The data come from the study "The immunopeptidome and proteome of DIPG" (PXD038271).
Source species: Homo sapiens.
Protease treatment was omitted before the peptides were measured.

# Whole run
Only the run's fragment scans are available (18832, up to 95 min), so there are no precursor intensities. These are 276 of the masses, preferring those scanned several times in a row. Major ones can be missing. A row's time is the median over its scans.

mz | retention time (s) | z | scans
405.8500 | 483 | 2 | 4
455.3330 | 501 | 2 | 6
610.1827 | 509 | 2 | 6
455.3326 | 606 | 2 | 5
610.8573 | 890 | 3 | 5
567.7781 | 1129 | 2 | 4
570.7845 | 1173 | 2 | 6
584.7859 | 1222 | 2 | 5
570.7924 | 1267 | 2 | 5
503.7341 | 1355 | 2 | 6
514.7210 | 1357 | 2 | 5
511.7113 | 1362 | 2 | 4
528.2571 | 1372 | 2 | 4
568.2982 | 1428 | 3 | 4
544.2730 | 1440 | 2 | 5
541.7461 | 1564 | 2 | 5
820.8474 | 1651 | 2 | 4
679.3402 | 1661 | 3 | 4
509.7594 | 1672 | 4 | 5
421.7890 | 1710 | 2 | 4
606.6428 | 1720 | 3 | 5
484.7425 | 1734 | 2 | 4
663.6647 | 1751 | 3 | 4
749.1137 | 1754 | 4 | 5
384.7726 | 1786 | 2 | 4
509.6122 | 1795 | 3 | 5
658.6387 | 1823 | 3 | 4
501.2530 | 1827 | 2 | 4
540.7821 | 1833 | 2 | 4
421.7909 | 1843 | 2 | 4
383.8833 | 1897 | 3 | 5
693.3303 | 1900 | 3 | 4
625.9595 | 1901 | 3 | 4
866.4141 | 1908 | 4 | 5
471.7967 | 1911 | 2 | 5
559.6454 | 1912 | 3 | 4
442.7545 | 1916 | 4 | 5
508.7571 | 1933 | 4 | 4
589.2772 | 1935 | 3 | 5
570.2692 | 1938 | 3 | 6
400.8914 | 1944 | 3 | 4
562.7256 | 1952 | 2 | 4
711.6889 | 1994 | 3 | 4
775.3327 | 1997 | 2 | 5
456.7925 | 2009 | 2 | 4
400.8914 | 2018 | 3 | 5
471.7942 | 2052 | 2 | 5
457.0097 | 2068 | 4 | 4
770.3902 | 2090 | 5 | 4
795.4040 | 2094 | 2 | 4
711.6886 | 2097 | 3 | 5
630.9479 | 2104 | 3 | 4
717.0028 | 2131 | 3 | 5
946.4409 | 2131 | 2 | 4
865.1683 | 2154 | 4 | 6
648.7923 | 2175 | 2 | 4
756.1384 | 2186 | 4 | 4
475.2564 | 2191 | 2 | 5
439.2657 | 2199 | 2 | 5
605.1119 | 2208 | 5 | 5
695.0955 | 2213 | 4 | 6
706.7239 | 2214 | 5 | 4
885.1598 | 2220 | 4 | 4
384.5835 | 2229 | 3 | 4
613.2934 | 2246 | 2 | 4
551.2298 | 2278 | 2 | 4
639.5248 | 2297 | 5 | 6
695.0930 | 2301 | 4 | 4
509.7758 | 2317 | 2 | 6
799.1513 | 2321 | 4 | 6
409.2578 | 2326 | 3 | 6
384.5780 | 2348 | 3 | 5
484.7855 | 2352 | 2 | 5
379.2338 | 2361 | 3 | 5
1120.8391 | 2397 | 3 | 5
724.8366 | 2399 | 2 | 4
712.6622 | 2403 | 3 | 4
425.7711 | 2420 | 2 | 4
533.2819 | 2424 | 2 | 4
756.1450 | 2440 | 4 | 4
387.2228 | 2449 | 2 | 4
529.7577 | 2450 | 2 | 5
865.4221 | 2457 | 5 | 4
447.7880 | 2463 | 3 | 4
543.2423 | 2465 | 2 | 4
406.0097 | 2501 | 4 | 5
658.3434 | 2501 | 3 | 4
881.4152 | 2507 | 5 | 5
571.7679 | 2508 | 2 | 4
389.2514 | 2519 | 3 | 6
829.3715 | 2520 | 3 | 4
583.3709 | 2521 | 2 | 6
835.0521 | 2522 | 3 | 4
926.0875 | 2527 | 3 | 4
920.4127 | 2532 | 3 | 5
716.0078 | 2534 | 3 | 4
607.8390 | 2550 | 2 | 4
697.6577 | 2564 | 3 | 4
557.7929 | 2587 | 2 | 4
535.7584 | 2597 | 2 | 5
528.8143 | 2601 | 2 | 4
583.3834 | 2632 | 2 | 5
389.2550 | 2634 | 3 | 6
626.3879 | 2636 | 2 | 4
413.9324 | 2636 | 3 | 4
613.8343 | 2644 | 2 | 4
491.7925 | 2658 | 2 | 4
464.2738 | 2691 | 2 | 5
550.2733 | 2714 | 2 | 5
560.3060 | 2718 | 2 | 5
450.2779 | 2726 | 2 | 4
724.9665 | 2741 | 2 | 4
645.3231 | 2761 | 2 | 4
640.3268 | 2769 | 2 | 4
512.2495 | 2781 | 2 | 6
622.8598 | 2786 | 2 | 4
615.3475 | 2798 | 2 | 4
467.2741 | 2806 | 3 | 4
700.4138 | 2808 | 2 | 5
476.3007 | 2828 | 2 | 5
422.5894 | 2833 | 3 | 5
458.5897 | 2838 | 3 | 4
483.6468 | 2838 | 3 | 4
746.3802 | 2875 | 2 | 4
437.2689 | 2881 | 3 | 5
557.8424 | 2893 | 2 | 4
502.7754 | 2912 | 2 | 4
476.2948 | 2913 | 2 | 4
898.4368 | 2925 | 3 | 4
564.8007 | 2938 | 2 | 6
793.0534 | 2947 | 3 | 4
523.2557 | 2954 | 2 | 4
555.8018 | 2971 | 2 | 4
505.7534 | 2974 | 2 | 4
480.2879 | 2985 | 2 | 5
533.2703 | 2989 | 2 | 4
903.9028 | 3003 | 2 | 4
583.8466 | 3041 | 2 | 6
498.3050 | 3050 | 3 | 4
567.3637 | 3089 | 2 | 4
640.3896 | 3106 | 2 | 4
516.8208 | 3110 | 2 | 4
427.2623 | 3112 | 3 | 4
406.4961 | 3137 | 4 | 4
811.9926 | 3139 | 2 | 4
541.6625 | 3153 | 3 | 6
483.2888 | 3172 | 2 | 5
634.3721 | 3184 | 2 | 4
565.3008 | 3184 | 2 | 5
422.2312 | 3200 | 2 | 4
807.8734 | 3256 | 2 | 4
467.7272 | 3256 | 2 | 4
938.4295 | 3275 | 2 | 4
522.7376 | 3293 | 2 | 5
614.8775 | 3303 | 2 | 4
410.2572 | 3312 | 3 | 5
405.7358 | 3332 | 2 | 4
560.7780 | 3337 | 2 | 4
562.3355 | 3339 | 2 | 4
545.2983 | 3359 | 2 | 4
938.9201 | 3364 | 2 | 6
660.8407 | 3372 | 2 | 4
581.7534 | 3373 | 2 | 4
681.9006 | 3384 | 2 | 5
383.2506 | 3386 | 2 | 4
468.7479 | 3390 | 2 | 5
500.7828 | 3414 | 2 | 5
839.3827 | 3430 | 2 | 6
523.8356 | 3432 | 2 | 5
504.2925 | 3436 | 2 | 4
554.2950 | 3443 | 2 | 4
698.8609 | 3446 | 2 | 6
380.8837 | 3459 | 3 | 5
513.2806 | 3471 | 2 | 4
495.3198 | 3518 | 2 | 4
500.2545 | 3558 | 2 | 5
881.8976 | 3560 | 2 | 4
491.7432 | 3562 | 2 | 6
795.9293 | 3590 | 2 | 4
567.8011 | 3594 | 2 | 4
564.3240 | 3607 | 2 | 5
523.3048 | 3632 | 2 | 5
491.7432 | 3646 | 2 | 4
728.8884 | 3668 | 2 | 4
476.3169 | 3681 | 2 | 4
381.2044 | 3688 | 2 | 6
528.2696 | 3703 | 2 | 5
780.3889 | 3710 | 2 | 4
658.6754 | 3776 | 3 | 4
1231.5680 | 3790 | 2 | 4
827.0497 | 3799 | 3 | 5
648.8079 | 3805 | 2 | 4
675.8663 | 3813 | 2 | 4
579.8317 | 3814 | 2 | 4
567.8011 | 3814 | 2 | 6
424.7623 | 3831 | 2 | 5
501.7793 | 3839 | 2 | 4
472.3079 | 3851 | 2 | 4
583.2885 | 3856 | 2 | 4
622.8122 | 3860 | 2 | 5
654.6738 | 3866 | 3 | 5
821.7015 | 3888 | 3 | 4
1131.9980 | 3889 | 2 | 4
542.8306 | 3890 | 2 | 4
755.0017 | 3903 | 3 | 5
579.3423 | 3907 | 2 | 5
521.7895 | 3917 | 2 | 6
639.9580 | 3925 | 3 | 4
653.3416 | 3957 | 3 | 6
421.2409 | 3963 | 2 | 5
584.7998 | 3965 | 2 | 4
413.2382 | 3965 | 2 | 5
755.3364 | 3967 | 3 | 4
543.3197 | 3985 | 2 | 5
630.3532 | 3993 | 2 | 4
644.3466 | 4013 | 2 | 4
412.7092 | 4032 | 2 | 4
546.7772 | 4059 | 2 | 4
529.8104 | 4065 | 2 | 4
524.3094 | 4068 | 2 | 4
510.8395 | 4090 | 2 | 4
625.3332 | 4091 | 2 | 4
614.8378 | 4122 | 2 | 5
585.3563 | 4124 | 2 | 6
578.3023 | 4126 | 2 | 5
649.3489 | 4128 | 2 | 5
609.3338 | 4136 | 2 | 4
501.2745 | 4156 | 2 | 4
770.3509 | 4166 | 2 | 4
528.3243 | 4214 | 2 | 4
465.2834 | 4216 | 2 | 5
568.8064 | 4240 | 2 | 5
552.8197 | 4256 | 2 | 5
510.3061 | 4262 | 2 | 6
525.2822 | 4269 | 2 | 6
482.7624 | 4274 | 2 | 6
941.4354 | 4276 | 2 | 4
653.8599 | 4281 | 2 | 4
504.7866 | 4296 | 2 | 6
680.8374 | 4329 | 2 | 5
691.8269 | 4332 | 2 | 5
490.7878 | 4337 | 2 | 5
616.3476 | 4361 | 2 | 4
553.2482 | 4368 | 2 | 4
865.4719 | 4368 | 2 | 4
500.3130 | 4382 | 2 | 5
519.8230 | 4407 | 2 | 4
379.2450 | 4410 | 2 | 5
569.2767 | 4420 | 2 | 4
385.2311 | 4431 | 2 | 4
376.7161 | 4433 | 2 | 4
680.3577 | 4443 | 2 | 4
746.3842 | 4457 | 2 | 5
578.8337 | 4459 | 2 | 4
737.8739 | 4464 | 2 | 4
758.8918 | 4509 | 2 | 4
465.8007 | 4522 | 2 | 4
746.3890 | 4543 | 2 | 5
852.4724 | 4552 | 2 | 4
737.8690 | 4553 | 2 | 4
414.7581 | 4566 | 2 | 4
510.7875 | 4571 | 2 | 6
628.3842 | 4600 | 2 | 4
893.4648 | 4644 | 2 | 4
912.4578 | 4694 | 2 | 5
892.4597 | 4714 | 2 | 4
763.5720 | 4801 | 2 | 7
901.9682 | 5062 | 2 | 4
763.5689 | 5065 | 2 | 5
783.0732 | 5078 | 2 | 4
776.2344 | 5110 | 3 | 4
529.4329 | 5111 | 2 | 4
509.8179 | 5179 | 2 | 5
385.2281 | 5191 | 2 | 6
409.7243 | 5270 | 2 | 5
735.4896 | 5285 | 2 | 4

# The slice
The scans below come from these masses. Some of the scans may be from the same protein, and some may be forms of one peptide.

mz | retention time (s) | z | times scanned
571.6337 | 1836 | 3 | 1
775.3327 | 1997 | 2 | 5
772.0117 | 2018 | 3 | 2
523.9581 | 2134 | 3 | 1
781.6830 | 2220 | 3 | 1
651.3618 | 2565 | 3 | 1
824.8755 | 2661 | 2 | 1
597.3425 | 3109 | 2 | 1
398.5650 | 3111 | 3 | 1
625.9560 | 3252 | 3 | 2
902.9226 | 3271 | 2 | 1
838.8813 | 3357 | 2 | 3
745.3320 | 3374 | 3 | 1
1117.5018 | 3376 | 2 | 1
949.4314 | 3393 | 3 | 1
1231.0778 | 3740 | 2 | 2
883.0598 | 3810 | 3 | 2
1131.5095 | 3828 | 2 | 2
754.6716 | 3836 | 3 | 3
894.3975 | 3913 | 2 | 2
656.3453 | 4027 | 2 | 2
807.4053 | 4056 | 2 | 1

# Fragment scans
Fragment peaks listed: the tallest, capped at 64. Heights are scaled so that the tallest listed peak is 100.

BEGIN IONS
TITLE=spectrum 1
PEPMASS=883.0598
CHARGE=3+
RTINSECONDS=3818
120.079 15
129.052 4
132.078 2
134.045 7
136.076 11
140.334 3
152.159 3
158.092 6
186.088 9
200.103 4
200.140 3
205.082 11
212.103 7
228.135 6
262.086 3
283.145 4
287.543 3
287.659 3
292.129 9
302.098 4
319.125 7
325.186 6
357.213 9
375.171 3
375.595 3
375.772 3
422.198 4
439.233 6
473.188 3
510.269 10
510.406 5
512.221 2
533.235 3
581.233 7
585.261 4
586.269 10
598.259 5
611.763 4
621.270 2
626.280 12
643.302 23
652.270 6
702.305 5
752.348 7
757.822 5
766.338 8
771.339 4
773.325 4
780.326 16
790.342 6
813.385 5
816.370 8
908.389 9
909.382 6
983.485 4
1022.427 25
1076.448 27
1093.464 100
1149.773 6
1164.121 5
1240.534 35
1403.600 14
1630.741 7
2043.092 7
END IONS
Best match: AQHDEAQQNAFYQVLNM(+15.99)PNLNAD
Est. probability: 0.99
Fragment annotation: 134.05 = y1, 205.08 = y2, 319.13 = y3, 643.30 = y6, 790.34 = y7, 200.10 = b2, 581.23 = b5, 652.27 = b6, 780.33 = b7, 908.39 = b8, 1022.43 = b9, 1093.46 = b10, 1240.53 = b11, 1403.60 = b12, 702.31 = b12^2, 766.34 = b13^2, 1630.74 = b14, 302.10 = y3-NH3, 626.28 = y6-NH3, 1076.45 = b10-NH3, 611.76 = b11-H2O^2, 757.82 = b13-NH3^2, 158.09 = NA-CO internal, 186.09 = NA internal, 200.14 = QV-CO internal, 212.10 = PN internal, 228.14 = QV internal, 262.09 = NM(+15.99) internal, 292.13 = YQ internal, 325.19 = PNL internal, 375.17 = LNM(+15.99) internal, 439.23 = PNLN internal, 510.27 = PNLNA internal, 120.08 = imm(F), 136.08 = imm(Y)

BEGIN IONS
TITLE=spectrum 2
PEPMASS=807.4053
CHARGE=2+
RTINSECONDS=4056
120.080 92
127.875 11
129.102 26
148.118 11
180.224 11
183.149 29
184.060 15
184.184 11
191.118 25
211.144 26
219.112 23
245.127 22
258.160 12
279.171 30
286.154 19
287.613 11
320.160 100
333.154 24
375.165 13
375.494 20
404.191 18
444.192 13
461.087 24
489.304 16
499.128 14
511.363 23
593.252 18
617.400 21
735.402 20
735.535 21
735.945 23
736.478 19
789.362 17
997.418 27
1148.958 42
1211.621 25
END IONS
Best match: FANAGM(+15.99)NQFKPIFL
Est. probability: 0.90
Fragment annotation: 279.17 = y2, 489.30 = y4, 617.40 = y5, 219.11 = b2, 333.15 = b3, 404.19 = b4, 997.42 = b9, 444.19 = b5-NH3, 191.12 = a2, 120.08 = imm(F)

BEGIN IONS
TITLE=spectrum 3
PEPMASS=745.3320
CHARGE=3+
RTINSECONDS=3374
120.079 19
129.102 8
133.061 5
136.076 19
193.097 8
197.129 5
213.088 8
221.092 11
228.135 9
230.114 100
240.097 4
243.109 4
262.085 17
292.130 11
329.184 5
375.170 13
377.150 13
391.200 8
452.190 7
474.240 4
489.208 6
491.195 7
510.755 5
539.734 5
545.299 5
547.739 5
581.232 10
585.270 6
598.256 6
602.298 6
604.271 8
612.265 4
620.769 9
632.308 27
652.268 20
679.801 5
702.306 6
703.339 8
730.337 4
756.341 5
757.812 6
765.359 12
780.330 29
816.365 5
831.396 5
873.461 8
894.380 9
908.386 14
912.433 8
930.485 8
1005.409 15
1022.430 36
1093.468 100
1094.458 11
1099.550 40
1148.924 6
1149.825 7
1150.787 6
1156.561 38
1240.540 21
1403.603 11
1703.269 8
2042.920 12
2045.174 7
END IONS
Against scan 1, the neutral mass is about 413.18 Da lighter. Shared peaks include scan 1's b6, b7, b8, b9, b10, b11, b12 and b12^2. Shifted by that mass: that scan's y6 to 230.11 (y2 here), y7 to 377.15 (y3 here).
Best match: AQHDEAQQNAFYQVLNM(+15.99)PN
Est. probability: 0.99
Fragment annotation: 133.06 = y1, 230.11 = y2, 377.15 = y3, 491.20 = y4, 604.27 = y5, 703.34 = y6, 831.40 = y7, 452.19 = b4, 581.23 = b5, 652.27 = b6, 780.33 = b7, 908.39 = b8, 1022.43 = b9, 1093.47 = b10, 1240.54 = b11, 620.77 = b11^2, 1403.60 = b12, 702.31 = b12^2, 213.09 = y2-NH3, 1005.41 = b9-NH3, 612.27 = b11-NH3^2, 757.81 = b13-NH3^2, 228.14 = QV internal, 243.11 = QN internal, 262.09 = NM(+15.99) internal, 292.13 = YQ internal, 375.17 = LNM(+15.99) internal, 391.20 = YQV internal, 474.24 = VLNM(+15.99) internal, 120.08 = imm(F), 136.08 = imm(Y)

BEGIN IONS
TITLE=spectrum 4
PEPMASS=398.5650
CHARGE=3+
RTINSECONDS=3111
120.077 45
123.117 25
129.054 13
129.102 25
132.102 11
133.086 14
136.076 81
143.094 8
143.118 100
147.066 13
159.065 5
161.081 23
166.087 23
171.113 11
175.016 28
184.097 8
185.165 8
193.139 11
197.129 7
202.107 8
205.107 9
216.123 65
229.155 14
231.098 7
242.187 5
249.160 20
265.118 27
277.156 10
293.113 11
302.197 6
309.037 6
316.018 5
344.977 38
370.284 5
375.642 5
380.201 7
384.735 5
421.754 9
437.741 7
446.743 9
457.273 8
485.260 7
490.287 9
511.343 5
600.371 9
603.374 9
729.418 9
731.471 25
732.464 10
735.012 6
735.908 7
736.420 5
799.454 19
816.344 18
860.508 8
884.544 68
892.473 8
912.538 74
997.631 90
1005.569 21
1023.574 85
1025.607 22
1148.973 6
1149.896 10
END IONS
Best match: GLYEKLKTEL
Est. probability: 0.99
Fragment annotation: 132.10 = y1, 490.29 = y4, 603.37 = y5, 731.47 = y6, 860.51 = y7, 1023.57 = y8, 171.11 = b2, 421.75 = y7-H2O^2, 1005.57 = y8-H2O, 143.12 = a2, 370.28 = KLK internal, 136.08 = imm(Y)

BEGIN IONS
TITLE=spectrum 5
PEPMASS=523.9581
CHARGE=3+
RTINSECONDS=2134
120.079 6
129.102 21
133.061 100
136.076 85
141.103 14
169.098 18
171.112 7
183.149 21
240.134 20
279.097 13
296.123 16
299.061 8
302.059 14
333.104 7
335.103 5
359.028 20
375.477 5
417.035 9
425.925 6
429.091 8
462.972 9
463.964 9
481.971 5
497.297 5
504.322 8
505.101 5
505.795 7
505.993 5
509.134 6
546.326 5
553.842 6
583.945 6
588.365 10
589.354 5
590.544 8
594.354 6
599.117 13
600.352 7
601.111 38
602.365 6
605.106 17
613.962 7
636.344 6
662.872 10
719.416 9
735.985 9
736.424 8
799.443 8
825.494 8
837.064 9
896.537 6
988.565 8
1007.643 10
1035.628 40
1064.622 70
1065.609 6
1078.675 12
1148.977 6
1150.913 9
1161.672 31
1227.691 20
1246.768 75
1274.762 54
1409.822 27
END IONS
Best match: PTLRTKQPIPAAYN
Est. probability: 0.90
Fragment annotation: 133.06 = y1, 296.12 = y2, 825.49 = b7, 1035.63 = b9, 602.37 = b11^2, 1274.76 = b12, 719.42 = b13^2, 279.10 = y2-NH3, 171.11 = a2, 1007.64 = a9, 1246.77 = a12, 240.13 = PAA internal, 136.08 = imm(Y)

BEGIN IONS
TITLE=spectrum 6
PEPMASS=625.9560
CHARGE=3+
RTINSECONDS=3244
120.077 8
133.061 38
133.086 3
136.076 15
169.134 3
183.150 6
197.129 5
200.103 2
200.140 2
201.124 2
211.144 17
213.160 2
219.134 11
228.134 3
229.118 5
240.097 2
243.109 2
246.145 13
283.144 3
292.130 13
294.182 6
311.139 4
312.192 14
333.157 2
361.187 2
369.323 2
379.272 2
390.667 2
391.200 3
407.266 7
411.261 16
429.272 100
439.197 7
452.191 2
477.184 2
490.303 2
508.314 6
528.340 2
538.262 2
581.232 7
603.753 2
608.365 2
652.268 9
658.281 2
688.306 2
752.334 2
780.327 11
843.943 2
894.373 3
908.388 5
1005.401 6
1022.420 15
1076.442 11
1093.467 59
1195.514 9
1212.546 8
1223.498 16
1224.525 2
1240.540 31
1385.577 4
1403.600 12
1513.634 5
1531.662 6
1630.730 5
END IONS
Against scan 3, this peptide measures about 358.13 Da lighter. The peaks in common include that scan's b5, b6, b7, b8, b10, b11, b12 and y1. Moved by the same mass: that scan's y5 to 246.15 (y2 here).
Best match: AQHDEAQQNAFYQVLN
Est. probability: 0.99
Fragment annotation: 133.06 = y1, 246.15 = y2, 200.10 = b2, 452.19 = b4, 581.23 = b5, 652.27 = b6, 780.33 = b7, 390.67 = b7^2, 908.39 = b8, 1093.47 = b10, 1240.54 = b11, 1403.60 = b12, 1531.66 = b13, 1630.73 = b14, 228.13 = y2-H2O, 229.12 = y2-NH3, 1005.40 = b9-NH3, 1076.44 = b10-NH3, 1385.58 = b12-H2O, 1513.63 = b13-H2O, 752.33 = a7, 1212.55 = a11, 213.16 = VL internal, 243.11 = QN internal, 283.14 = FY-CO internal, 292.13 = YQ internal, 311.14 = FY internal, 333.16 = NAF internal, 391.20 = YQV internal, 439.20 = FYQ internal, 136.08 = imm(Y)

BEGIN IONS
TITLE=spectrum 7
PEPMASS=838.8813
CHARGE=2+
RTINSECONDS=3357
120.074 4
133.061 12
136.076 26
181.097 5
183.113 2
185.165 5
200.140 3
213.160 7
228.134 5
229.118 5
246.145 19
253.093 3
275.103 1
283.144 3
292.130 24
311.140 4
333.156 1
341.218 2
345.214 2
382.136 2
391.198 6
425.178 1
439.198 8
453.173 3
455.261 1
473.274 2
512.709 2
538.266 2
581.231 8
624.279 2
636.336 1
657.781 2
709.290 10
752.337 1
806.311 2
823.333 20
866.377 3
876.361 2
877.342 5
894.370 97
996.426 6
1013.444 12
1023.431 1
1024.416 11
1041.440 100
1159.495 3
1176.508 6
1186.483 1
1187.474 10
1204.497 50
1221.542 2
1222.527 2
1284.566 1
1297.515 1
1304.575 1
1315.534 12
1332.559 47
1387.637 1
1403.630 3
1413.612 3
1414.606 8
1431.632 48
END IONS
Against scan 6, the neutral mass is about 199.10 Da lighter. Recurring here: that scan's y1 and y2. Moved by the same mass: that scan's b4 to 253.09 (b2 here), b5 to 382.14 (b3 here), b6 to 453.17 (b4 here), b7 to 581.23 (b5 here), b8 to 709.29 (b6 here).
Best match: HDEAQQNAFYQVLN
Est. probability: 0.99
Fragment annotation: 133.06 = y1, 246.15 = y2, 345.21 = y3, 473.27 = y4, 636.34 = y5, 253.09 = b2, 382.14 = b3, 453.17 = b4, 581.23 = b5, 709.29 = b6, 823.33 = b7, 894.37 = b8, 1041.44 = b9, 1204.50 = b10, 1332.56 = b11, 1431.63 = b12, 228.13 = y2-H2O, 229.12 = y2-NH3, 455.26 = y4-H2O, 806.31 = b7-NH3, 876.36 = b8-H2O, 877.34 = b8-NH3, 1023.43 = b9-H2O, 1024.42 = b9-NH3, 512.71 = b9-NH3^2, 1186.48 = b10-H2O, 1187.47 = b10-NH3, 1315.53 = b11-NH3, 657.78 = b11-H2O^2, 1413.61 = b12-H2O, 1414.61 = b12-NH3, 425.18 = a4, 866.38 = a8, 1013.44 = a9, 1176.51 = a10, 1403.63 = a12, 185.17 = VL-CO internal, 213.16 = VL internal, 283.14 = FY-CO internal, 292.13 = YQ internal, 311.14 = FY internal, 333.16 = NAF internal, 341.22 = QVL internal, 391.20 = YQV internal, 439.20 = FYQ internal, 538.27 = FYQV internal, 136.08 = imm(Y)

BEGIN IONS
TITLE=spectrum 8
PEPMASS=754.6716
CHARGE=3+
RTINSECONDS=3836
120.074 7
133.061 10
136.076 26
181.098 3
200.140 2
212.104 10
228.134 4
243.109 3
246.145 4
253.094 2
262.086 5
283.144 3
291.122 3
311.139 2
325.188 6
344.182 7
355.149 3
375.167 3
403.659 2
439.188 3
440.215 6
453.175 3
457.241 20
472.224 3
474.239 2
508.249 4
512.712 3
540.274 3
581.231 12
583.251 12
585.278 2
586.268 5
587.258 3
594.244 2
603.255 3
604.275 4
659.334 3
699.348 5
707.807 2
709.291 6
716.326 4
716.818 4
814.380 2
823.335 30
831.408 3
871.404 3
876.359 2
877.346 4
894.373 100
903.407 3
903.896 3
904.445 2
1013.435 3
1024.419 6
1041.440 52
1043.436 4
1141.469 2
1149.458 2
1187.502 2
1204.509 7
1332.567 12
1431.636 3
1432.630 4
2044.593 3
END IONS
Against scan 7, this peptide measures about 585.24 Da heavier. Recurring here: scan 7's b7, b8, b9, b10, b11, b12, y1 and y2.
Best match: HDEAQQNAFYQVLNM(+15.99)PNLN
Est. probability: 0.99
Fragment annotation: 133.06 = y1, 246.15 = y2, 457.24 = y4, 604.28 = y5, 831.41 = y7, 253.09 = b2, 453.18 = b4, 581.23 = b5, 291.12 = b5^2, 709.29 = b6, 355.15 = b6^2, 823.34 = b7, 894.37 = b8, 1041.44 = b9, 1204.51 = b10, 1332.57 = b11, 1431.64 = b12, 716.33 = b12^2, 903.41 = b15^2, 228.13 = y2-H2O, 440.22 = y4-NH3, 587.26 = y5-NH3, 814.38 = y7-NH3, 403.66 = b7-NH3^2, 876.36 = b8-H2O, 877.35 = b8-NH3, 1024.42 = b9-NH3, 512.71 = b9-NH3^2, 594.24 = b10-NH3^2, 707.81 = b12-NH3^2, 212.10 = PN internal, 243.11 = QN internal, 262.09 = NM(+15.99) internal, 283.14 = FY-CO internal, 311.14 = FY internal, 325.19 = PNL internal, 472.22 = LNM(+15.99)P internal, 474.24 = VLNM(+15.99) internal, 136.08 = imm(Y), 1432.63 = b12 iso1

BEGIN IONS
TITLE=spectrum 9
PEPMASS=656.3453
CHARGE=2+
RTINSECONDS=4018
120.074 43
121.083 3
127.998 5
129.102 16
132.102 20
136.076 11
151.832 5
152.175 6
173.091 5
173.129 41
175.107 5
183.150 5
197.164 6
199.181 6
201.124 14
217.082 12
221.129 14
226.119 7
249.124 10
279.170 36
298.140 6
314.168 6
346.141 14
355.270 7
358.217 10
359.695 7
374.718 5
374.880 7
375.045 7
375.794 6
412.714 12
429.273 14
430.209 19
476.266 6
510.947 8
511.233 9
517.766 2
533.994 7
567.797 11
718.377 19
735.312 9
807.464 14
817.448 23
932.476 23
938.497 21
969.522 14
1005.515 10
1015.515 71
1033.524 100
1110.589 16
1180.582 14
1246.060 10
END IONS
Best match: KLLDTM(+15.99)VDTFL
Est. probability: 0.99
Fragment annotation: 132.10 = y1, 279.17 = y2, 355.27 = b3, 718.38 = b6, 359.70 = b6^2, 817.45 = b7, 932.48 = b8, 1033.52 = b9, 1180.58 = b10, 969.52 = b9-CH4SO, 1015.52 = b9-H2O, 217.08 = DT internal, 221.13 = TF-CO internal, 249.12 = TF internal

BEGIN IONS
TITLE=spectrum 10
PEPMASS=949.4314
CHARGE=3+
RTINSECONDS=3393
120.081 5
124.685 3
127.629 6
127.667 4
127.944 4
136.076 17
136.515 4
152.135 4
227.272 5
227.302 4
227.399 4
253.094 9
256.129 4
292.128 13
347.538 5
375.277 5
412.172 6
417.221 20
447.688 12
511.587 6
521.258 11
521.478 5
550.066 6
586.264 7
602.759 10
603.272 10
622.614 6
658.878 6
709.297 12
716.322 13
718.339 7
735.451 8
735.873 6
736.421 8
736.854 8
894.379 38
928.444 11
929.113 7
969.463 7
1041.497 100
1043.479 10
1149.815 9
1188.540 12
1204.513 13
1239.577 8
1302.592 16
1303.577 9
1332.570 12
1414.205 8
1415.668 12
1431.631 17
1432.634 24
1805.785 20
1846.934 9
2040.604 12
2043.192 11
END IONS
Relative to scan 8, the neutral mass is about 584.28 Da heavier. Recurring here: scan 8's b2, b6, b8, b10, b11, b12 and b12^2. Shifted by that mass: that scan's y4 to 1041.50 (y9 here), y5 to 1188.54 (y10 here), y7 to 1415.67 (y12 here).
Best match: HDEAQQNAFYQVLNM(+15.99)PNLNADQRN
Est. probability: 0.99
Fragment annotation: 417.22 = y3, 603.27 = y5, 1041.50 = y9, 521.26 = y9^2, 1188.54 = y10, 1302.59 = y11, 1415.67 = y12, 253.09 = b2, 709.30 = b6, 412.17 = b7^2, 894.38 = b8, 447.69 = b8^2, 1204.51 = b10, 602.76 = b10^2, 1332.57 = b11, 1431.63 = b12, 716.32 = b12^2, 1805.79 = b15, 586.26 = y5-NH3, 292.13 = YQ internal, 120.08 = imm(F), 136.08 = imm(Y), 1432.63 = b12 iso1

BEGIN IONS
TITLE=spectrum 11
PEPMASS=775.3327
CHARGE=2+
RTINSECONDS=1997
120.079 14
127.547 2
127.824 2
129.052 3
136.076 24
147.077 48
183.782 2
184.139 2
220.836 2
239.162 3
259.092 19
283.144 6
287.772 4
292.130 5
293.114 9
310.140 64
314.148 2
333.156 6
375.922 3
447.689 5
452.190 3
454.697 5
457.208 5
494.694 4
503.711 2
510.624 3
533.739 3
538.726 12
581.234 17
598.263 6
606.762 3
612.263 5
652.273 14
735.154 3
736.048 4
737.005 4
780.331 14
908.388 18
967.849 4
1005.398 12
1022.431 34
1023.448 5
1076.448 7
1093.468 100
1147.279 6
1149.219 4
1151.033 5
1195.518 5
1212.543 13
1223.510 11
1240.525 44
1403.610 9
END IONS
Against scan 6, this peptide measures about 326.20 Da lighter. Shared peaks include that scan's b4, b5, b6, b7, b8, b10, b11 and b12.
Best match: AQHDEAQQNAFYQ
Est. probability: 0.99
Fragment annotation: 147.08 = y1, 310.14 = y2, 457.21 = y3, 452.19 = b4, 581.23 = b5, 652.27 = b6, 780.33 = b7, 908.39 = b8, 454.70 = b8^2, 1022.43 = b9, 1093.47 = b10, 1240.53 = b11, 1403.61 = b12, 292.13 = y2-H2O, 293.11 = y2-NH3, 1195.52 = y10-H2O, 1005.40 = b9-NH3, 1076.45 = b10-NH3, 538.73 = b10-NH3^2, 1223.51 = b11-NH3, 612.26 = b11-NH3^2, 1212.54 = a11, 314.15 = QNA internal, 333.16 = NAF internal, 120.08 = imm(F), 136.08 = imm(Y)

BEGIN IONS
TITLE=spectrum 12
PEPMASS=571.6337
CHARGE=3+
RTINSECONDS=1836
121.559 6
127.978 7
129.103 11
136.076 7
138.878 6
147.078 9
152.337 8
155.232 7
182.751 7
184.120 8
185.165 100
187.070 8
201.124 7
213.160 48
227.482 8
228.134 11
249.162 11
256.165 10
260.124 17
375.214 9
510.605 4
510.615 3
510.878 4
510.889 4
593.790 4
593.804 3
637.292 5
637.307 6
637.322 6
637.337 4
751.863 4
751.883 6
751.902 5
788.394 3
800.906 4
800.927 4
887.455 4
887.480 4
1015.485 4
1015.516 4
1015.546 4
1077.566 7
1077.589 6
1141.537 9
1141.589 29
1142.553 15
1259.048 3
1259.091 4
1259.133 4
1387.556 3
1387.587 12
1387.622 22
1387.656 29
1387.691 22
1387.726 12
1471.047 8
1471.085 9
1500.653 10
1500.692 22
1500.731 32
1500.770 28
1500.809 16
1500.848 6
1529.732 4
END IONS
Best match: LVINSGNGAVEDRKPSG
Est. probability: 0.99
Fragment annotation: 260.12 = y3, 788.39 = y7, 887.46 = y8, 1015.52 = y10, 593.79 = y12^2, 637.31 = y13^2, 1387.66 = y14, 1500.73 = y15, 213.16 = b2, 185.17 = a2, 228.13 = GAV internal

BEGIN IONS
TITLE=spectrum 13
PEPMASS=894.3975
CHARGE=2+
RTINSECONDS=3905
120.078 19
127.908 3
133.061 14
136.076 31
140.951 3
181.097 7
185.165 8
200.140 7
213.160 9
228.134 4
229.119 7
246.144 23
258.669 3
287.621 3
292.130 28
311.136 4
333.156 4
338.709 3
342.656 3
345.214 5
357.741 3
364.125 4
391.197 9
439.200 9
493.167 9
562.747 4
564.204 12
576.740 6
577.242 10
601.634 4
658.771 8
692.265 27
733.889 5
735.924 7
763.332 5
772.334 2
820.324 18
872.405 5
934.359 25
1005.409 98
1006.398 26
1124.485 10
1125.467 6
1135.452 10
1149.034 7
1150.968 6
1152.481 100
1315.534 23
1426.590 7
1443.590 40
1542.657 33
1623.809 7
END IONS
Against scan 6, the neutral mass is about 88.07 Da lighter. Recurring here: that scan's y1 and y2. Shifted by that mass: that scan's b4 to 364.13 (b3 here), b5 to 493.17 (b4 here), b6 to 564.20 (b5 here), b7 to 692.27 (b6 here), b8 to 820.32 (b7 here).
Best match: (-17.03)-QHDEAQQNAFYQVLN
Est. probability: 0.99
Fragment annotation: 133.06 = y1, 246.14 = y2, 345.21 = y3, 364.13 = b3, 493.17 = b4, 564.20 = b5, 692.27 = b6, 820.32 = b7, 934.36 = b8, 1005.41 = b9, 1152.48 = b10, 576.74 = b10^2, 1315.53 = b11, 1443.59 = b12, 1542.66 = b13, 228.13 = y2-H2O, 229.12 = y2-NH3, 1135.45 = b10-NH3, 185.17 = VL-CO internal, 213.16 = VL internal, 292.13 = YQ internal, 333.16 = NAF internal, 391.20 = YQV internal, 439.20 = FYQ internal, 120.08 = imm(F), 136.08 = imm(Y)

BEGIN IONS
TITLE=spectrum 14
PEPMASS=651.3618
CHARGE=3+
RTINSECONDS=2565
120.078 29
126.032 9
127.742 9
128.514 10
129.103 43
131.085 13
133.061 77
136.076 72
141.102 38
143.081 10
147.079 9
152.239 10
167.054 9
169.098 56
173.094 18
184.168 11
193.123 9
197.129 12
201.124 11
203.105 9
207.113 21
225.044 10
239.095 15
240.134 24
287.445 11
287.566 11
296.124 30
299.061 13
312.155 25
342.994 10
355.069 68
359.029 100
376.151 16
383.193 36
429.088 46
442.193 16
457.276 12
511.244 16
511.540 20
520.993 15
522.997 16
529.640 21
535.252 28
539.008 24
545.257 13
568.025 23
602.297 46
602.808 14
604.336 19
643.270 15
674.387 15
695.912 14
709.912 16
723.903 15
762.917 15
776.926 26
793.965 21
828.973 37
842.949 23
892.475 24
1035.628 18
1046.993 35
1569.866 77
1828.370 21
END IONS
Best match: APVDPTLRTKQPIPAAYN
Est. probability: 0.90
Fragment annotation: 133.06 = y1, 296.12 = y2, 535.25 = y5, 1569.87 = y14, 842.95 = y15^2, 892.48 = y16^2, 169.10 = b2, 383.19 = b4, 604.34 = b11^2, 828.97 = b16^2, 776.93 = y14-NH3^2, 141.10 = a2, 240.13 = PAA internal, 312.16 = PVD internal, 136.08 = imm(Y)

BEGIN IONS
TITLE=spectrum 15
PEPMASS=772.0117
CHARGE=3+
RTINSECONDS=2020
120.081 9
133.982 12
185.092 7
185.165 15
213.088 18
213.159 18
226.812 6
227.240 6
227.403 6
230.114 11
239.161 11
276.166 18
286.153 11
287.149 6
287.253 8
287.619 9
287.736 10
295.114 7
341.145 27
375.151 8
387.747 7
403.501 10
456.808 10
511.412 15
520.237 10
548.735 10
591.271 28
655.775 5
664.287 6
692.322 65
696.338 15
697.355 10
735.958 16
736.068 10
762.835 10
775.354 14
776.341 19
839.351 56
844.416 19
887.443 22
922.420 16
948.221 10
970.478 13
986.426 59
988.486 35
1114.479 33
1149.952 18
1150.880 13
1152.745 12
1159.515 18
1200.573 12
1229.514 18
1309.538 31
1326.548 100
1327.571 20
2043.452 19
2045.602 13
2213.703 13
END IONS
Best match: LVNKESSETPDQFM(+15.99)TADETR
Est. probability: 0.99
Fragment annotation: 276.17 = y2, 520.24 = y4, 591.27 = y5, 692.32 = y6, 839.35 = y7, 986.43 = y8, 1114.48 = y9, 1229.51 = y10, 1326.55 = y11, 213.16 = b2, 887.44 = b8, 988.49 = b9, 1200.57 = b11, 775.35 = y7-CH4SO, 922.42 = y8-CH4SO, 548.74 = y9-H2O^2, 1309.54 = y11-NH3, 970.48 = b9-H2O, 185.17 = a2, 185.09 = PD-CO internal, 213.09 = PD internal, 341.15 = PDQ internal, 120.08 = imm(F)

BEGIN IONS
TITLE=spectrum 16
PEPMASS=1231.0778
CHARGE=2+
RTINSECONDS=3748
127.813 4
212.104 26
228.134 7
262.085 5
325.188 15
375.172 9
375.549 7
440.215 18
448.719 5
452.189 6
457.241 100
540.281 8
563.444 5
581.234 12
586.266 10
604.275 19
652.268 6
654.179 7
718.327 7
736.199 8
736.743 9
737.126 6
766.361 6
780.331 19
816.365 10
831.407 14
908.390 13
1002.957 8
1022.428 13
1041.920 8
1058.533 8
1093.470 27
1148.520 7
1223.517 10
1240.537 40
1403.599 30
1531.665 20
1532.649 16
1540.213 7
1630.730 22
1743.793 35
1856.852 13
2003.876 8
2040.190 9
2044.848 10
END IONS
Against scan 1, this peptide measures about 186.02 Da lighter. Recurring here: that scan's b6, b7, b8, b9, b10, b11, b12 and b14.
Best match: AQHDEAQQNAFYQVLNM(+15.99)PNLN
Est. probability: 0.99
Fragment annotation: 457.24 = y4, 604.28 = y5, 718.33 = y6, 831.41 = y7, 1058.53 = y9, 452.19 = b4, 581.23 = b5, 652.27 = b6, 780.33 = b7, 908.39 = b8, 1022.43 = b9, 1093.47 = b10, 1240.54 = b11, 1403.60 = b12, 1531.67 = b13, 1630.73 = b14, 1743.79 = b15, 1002.96 = b17^2, 228.13 = y2-H2O, 440.22 = y4-NH3, 540.28 = y5-CH4SO, 1223.52 = b11-NH3, 212.10 = PN internal, 262.09 = NM(+15.99) internal, 325.19 = PNL internal, 375.17 = LNM(+15.99) internal

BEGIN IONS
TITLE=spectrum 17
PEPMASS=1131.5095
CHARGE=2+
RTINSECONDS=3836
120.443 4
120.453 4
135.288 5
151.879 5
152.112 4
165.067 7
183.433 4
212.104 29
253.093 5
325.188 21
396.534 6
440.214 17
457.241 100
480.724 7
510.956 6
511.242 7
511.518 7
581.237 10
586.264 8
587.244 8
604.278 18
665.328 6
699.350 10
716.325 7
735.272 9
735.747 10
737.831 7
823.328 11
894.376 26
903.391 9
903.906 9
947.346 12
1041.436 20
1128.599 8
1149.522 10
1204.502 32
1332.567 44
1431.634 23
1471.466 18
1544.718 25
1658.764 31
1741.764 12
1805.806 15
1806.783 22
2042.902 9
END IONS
The same neutral mass as scan 8, at another charge and at about the same time. The peaks in common include that scan's b9, b10, b11, b12, b12^2, b15^2, y4 and y5.
Best match: HDEAQQNAFYQVLNM(+15.99)PNLN
Est. probability: 0.99
Fragment annotation: 457.24 = y4, 604.28 = y5, 253.09 = b2, 581.24 = b5, 823.33 = b7, 894.38 = b8, 1041.44 = b9, 1204.50 = b10, 1332.57 = b11, 1431.63 = b12, 716.33 = b12^2, 1544.72 = b13, 1658.76 = b14, 1805.81 = b15, 903.39 = b15^2, 440.21 = y4-NH3, 587.24 = y5-NH3, 212.10 = PN internal, 325.19 = PNL internal

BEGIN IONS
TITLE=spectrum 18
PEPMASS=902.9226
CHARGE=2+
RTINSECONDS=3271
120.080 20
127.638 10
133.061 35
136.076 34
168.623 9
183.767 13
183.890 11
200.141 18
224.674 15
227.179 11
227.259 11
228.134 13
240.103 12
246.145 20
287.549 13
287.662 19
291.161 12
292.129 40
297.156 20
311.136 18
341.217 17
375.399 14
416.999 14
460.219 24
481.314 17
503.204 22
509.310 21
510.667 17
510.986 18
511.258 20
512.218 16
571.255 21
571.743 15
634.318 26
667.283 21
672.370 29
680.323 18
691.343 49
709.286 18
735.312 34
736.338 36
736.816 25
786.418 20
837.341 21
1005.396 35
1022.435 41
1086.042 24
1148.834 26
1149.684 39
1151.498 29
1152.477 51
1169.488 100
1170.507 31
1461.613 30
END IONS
Against scan 6, this peptide measures about 71.02 Da lighter. The peaks in common include that scan's y1 and y2. Shifted by that mass: scan 6's b10 to 1022.44 (b9 here).
Best match: QHDEAQQNAFYQVLN
Est. probability: 0.90
Fragment annotation: 133.06 = y1, 246.15 = y2, 709.29 = b6, 837.34 = b7, 1022.44 = b9, 1169.49 = b10, 228.13 = y2-H2O, 1005.40 = b9-NH3, 503.20 = b9-NH3^2, 1151.50 = b10-H2O, 1152.48 = b10-NH3, 341.22 = QVL internal, 120.08 = imm(F), 136.08 = imm(Y)

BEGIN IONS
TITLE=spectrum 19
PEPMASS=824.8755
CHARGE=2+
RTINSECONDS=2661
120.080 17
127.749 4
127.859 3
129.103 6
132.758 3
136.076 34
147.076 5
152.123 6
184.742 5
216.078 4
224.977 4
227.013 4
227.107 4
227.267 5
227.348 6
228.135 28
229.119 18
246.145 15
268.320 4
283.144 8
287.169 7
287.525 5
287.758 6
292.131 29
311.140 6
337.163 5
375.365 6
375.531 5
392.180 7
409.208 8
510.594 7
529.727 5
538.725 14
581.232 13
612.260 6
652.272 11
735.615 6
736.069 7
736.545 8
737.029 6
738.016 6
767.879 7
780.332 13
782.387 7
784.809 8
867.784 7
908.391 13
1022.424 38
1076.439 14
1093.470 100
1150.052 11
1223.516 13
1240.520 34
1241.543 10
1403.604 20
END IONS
Relative to scan 11, this peptide measures about 99.09 Da heavier. The peaks in common include scan 11's b5, b6, b7, b8, b9, b10 and b12.
Best match: AQHDEAQQNAFYQV
Est. probability: 0.99
Fragment annotation: 246.15 = y2, 409.21 = y3, 337.16 = b3, 581.23 = b5, 652.27 = b6, 780.33 = b7, 908.39 = b8, 1022.42 = b9, 1093.47 = b10, 1403.60 = b12, 228.14 = y2-H2O, 229.12 = y2-NH3, 392.18 = y3-NH3, 1076.44 = b10-NH3, 538.73 = b10-NH3^2, 1223.52 = b11-NH3, 612.26 = b11-NH3^2, 283.14 = FY-CO internal, 292.13 = YQ internal, 311.14 = FY internal, 120.08 = imm(F), 136.08 = imm(Y)

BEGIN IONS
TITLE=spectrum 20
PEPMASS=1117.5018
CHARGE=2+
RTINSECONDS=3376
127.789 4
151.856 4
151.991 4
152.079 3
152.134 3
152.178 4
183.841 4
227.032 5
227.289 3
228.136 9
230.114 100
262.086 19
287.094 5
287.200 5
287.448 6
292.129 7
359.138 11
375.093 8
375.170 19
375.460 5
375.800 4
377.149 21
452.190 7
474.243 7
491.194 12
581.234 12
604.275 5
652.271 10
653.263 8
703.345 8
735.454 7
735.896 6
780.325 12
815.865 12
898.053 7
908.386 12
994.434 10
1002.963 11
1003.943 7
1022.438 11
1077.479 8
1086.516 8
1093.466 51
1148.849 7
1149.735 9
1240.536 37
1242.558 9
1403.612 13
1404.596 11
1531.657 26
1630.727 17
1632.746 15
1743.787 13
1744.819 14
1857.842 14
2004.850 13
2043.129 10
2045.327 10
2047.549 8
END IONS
The same neutral mass as scan 3, in a different charge state and at about the same time. Recurring here: that scan's b10, b11, b12, y2, y3, y4, y5 and y6.
Best match: AQHDEAQQNAFYQVLNM(+15.99)PN
Est. probability: 0.99
Fragment annotation: 230.11 = y2, 377.15 = y3, 491.19 = y4, 604.28 = y5, 703.35 = y6, 452.19 = b4, 581.23 = b5, 652.27 = b6, 780.33 = b7, 908.39 = b8, 1022.44 = b9, 1093.47 = b10, 1240.54 = b11, 1403.61 = b12, 1531.66 = b13, 1630.73 = b14, 815.87 = b14^2, 1743.79 = b15, 1857.84 = b16, 1002.96 = b17^2, 359.14 = y3-H2O, 994.43 = b17-NH3^2, 228.14 = QV internal, 262.09 = NM(+15.99) internal, 292.13 = YQ internal, 375.17 = LNM(+15.99) internal

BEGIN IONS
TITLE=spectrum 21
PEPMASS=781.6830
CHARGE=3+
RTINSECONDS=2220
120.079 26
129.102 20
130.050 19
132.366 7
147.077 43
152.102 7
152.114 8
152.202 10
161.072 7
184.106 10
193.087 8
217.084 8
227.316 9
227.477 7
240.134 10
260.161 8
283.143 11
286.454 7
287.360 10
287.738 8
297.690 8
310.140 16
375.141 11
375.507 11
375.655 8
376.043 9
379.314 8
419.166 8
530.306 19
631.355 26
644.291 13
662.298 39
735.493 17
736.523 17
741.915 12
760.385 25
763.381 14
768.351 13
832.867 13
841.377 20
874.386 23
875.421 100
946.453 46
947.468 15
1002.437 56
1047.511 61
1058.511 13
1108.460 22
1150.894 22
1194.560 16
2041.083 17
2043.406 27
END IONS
Best match: KESSETPDQFM(+15.99)TADETRNLQ
Est. probability: 0.99
Fragment annotation: 147.08 = y1, 260.16 = y2, 530.31 = y4, 631.36 = y5, 760.39 = y6, 875.42 = y7, 946.45 = y8, 1047.51 = y9, 1194.56 = y10, 841.38 = y14^2, 662.30 = b6, 874.39 = b8, 1002.44 = b9, 130.05 = y1-NH3, 832.87 = y14-NH3^2, 240.13 = b2-H2O, 644.29 = b6-H2O, 217.08 = ES internal, 120.08 = imm(F)

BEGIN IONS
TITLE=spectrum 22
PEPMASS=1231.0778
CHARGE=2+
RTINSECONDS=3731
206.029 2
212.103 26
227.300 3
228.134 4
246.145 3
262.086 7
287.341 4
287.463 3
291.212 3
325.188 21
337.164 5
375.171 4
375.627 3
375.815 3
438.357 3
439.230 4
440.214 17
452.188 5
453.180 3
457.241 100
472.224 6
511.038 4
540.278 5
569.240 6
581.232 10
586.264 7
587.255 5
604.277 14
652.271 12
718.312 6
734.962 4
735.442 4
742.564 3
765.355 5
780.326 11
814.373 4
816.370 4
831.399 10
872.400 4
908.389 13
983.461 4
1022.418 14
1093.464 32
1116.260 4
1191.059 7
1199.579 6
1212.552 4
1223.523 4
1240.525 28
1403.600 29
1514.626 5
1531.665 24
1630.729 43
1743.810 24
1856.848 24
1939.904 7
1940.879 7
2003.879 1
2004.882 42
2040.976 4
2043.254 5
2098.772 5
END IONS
Same precursor as scan 16 and at about the same time. Recurring here: that scan's b12, b13, b14, b15, y4, y5, y6 and y7.
Best match: AQHDEAQQNAFYQVLNM(+15.99)PNLN
Est. probability: 0.99
Fragment annotation: 246.15 = y2, 457.24 = y4, 604.28 = y5, 718.31 = y6, 831.40 = y7, 337.16 = b3, 452.19 = b4, 581.23 = b5, 652.27 = b6, 780.33 = b7, 908.39 = b8, 1022.42 = b9, 1093.46 = b10, 1240.53 = b11, 1403.60 = b12, 1531.67 = b13, 1630.73 = b14, 1743.81 = b15, 872.40 = b15^2, 2004.88 = b17, 228.13 = y2-H2O, 439.23 = y4-H2O, 440.21 = y4-NH3, 540.28 = y5-CH4SO, 587.26 = y5-NH3, 814.37 = y7-NH3, 1223.52 = b11-NH3, 1514.63 = b13-NH3, 1940.88 = b17-CH4SO, 212.10 = PN internal, 262.09 = NM(+15.99) internal, 325.19 = PNL internal, 375.17 = LNM(+15.99) internal, 472.22 = LNM(+15.99)P internal

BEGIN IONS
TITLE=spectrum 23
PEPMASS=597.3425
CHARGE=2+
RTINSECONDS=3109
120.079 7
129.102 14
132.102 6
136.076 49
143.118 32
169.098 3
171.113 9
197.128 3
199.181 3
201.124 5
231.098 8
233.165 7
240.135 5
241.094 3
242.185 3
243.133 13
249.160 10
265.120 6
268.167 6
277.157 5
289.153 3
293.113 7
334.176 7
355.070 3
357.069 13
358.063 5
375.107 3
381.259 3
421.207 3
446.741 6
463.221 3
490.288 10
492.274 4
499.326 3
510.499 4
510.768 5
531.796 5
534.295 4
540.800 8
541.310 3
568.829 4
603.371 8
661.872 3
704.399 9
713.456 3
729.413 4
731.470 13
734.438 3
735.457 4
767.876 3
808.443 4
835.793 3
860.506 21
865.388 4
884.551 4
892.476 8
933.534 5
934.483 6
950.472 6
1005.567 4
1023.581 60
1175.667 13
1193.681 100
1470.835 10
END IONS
Same neutral mass as scan 4, at another charge and at about the same time. Recurring here: scan 4's b2, y1, y4, y5, y6, y7 and y8.
Best match: GLYEKLKTEL
Est. probability: 0.99
Fragment annotation: 132.10 = y1, 490.29 = y4, 603.37 = y5, 731.47 = y6, 860.51 = y7, 1023.58 = y8, 568.83 = y9^2, 171.11 = b2, 334.18 = b3, 463.22 = b4, 704.40 = b6, 933.53 = b8, 531.80 = b9^2, 243.13 = y2-H2O, 713.46 = y6-H2O, 1005.57 = y8-H2O, 143.12 = a2, 1193.68 = prec, 231.10 = TE internal, 242.19 = KL internal, 249.16 = LY-CO internal, 265.12 = YE-CO internal, 277.16 = LY internal, 293.11 = YE internal, 421.21 = YEK internal, 499.33 = EKLK internal, 534.30 = LYEK internal, 136.08 = imm(Y)

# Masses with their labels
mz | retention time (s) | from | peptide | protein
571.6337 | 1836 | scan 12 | LVINSGNGAVEDRKPSG | CD44
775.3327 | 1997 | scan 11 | AQHDEAQQNAFYQ | spa of Staphylococcus aureus, a contaminant
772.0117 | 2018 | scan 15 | LVNKESSETPDQFM(+15.99)TADETR | CD44
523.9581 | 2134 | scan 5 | PTLRTKQPIPAAYN | CDC73
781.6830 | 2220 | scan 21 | KESSETPDQFM(+15.99)TADETRNLQ | CD44
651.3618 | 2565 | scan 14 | APVDPTLRTKQPIPAAYN | CDC73
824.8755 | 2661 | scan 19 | AQHDEAQQNAFYQV | spa of Staphylococcus aureus, a contaminant
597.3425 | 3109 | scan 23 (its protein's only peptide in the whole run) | GLYEKLKTEL | PCYOX1 (rests on one peptide)
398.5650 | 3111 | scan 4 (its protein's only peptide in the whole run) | GLYEKLKTEL | PCYOX1 (rests on one peptide)
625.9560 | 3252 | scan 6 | AQHDEAQQNAFYQVLN | spa of Staphylococcus aureus, a contaminant
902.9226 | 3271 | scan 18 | QHDEAQQNAFYQVLN | spa of Staphylococcus aureus, a contaminant
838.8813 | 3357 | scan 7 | HDEAQQNAFYQVLN | spa of Staphylococcus aureus, a contaminant
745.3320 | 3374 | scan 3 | AQHDEAQQNAFYQVLNM(+15.99)PN | spa of Staphylococcus aureus, a contaminant
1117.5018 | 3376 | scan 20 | AQHDEAQQNAFYQVLNM(+15.99)PN | spa of Staphylococcus aureus, a contaminant
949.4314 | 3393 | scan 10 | HDEAQQNAFYQVLNM(+15.99)PNLNADQRN | spa of Staphylococcus aureus, a contaminant
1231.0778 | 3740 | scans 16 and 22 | AQHDEAQQNAFYQVLNM(+15.99)PNLN | spa of Staphylococcus aureus, a contaminant
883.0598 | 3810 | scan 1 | AQHDEAQQNAFYQVLNM(+15.99)PNLNAD | spa of Staphylococcus aureus, a contaminant
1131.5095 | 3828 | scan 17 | HDEAQQNAFYQVLNM(+15.99)PNLN | spa of Staphylococcus aureus, a contaminant
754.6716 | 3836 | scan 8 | HDEAQQNAFYQVLNM(+15.99)PNLN | spa of Staphylococcus aureus, a contaminant
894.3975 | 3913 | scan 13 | (-17.03)-QHDEAQQNAFYQVLN | spa of Staphylococcus aureus, a contaminant
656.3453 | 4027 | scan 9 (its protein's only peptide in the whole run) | KLLDTM(+15.99)VDTFL | PMF1 (rests on one peptide)
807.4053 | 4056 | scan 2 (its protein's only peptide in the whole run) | FANAGM(+15.99)NQFKPIFL | AARS1 (rests on one peptide)

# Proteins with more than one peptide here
- Scans 1, 3, 6, 7, 8, 10, 11, 13, 16, 17, 18, 19, 20 and 22: 10 peptides of Immunoglobulin G-binding protein A (spa, P38507, Staphylococcus aureus), a common contaminant. These scans cover residues 37-62 of its 508 residues.
- Scans 5 and 14: 2 peptides of Parafibromin (CDC73, Q6P1J9). These scans cover residues 274-291 of its 531 residues.
- Scans 12, 15 and 21: 3 peptides of CD44 antigen (CD44, P16070). These scans cover residues 682-698 and 712-734 of its 742 residues.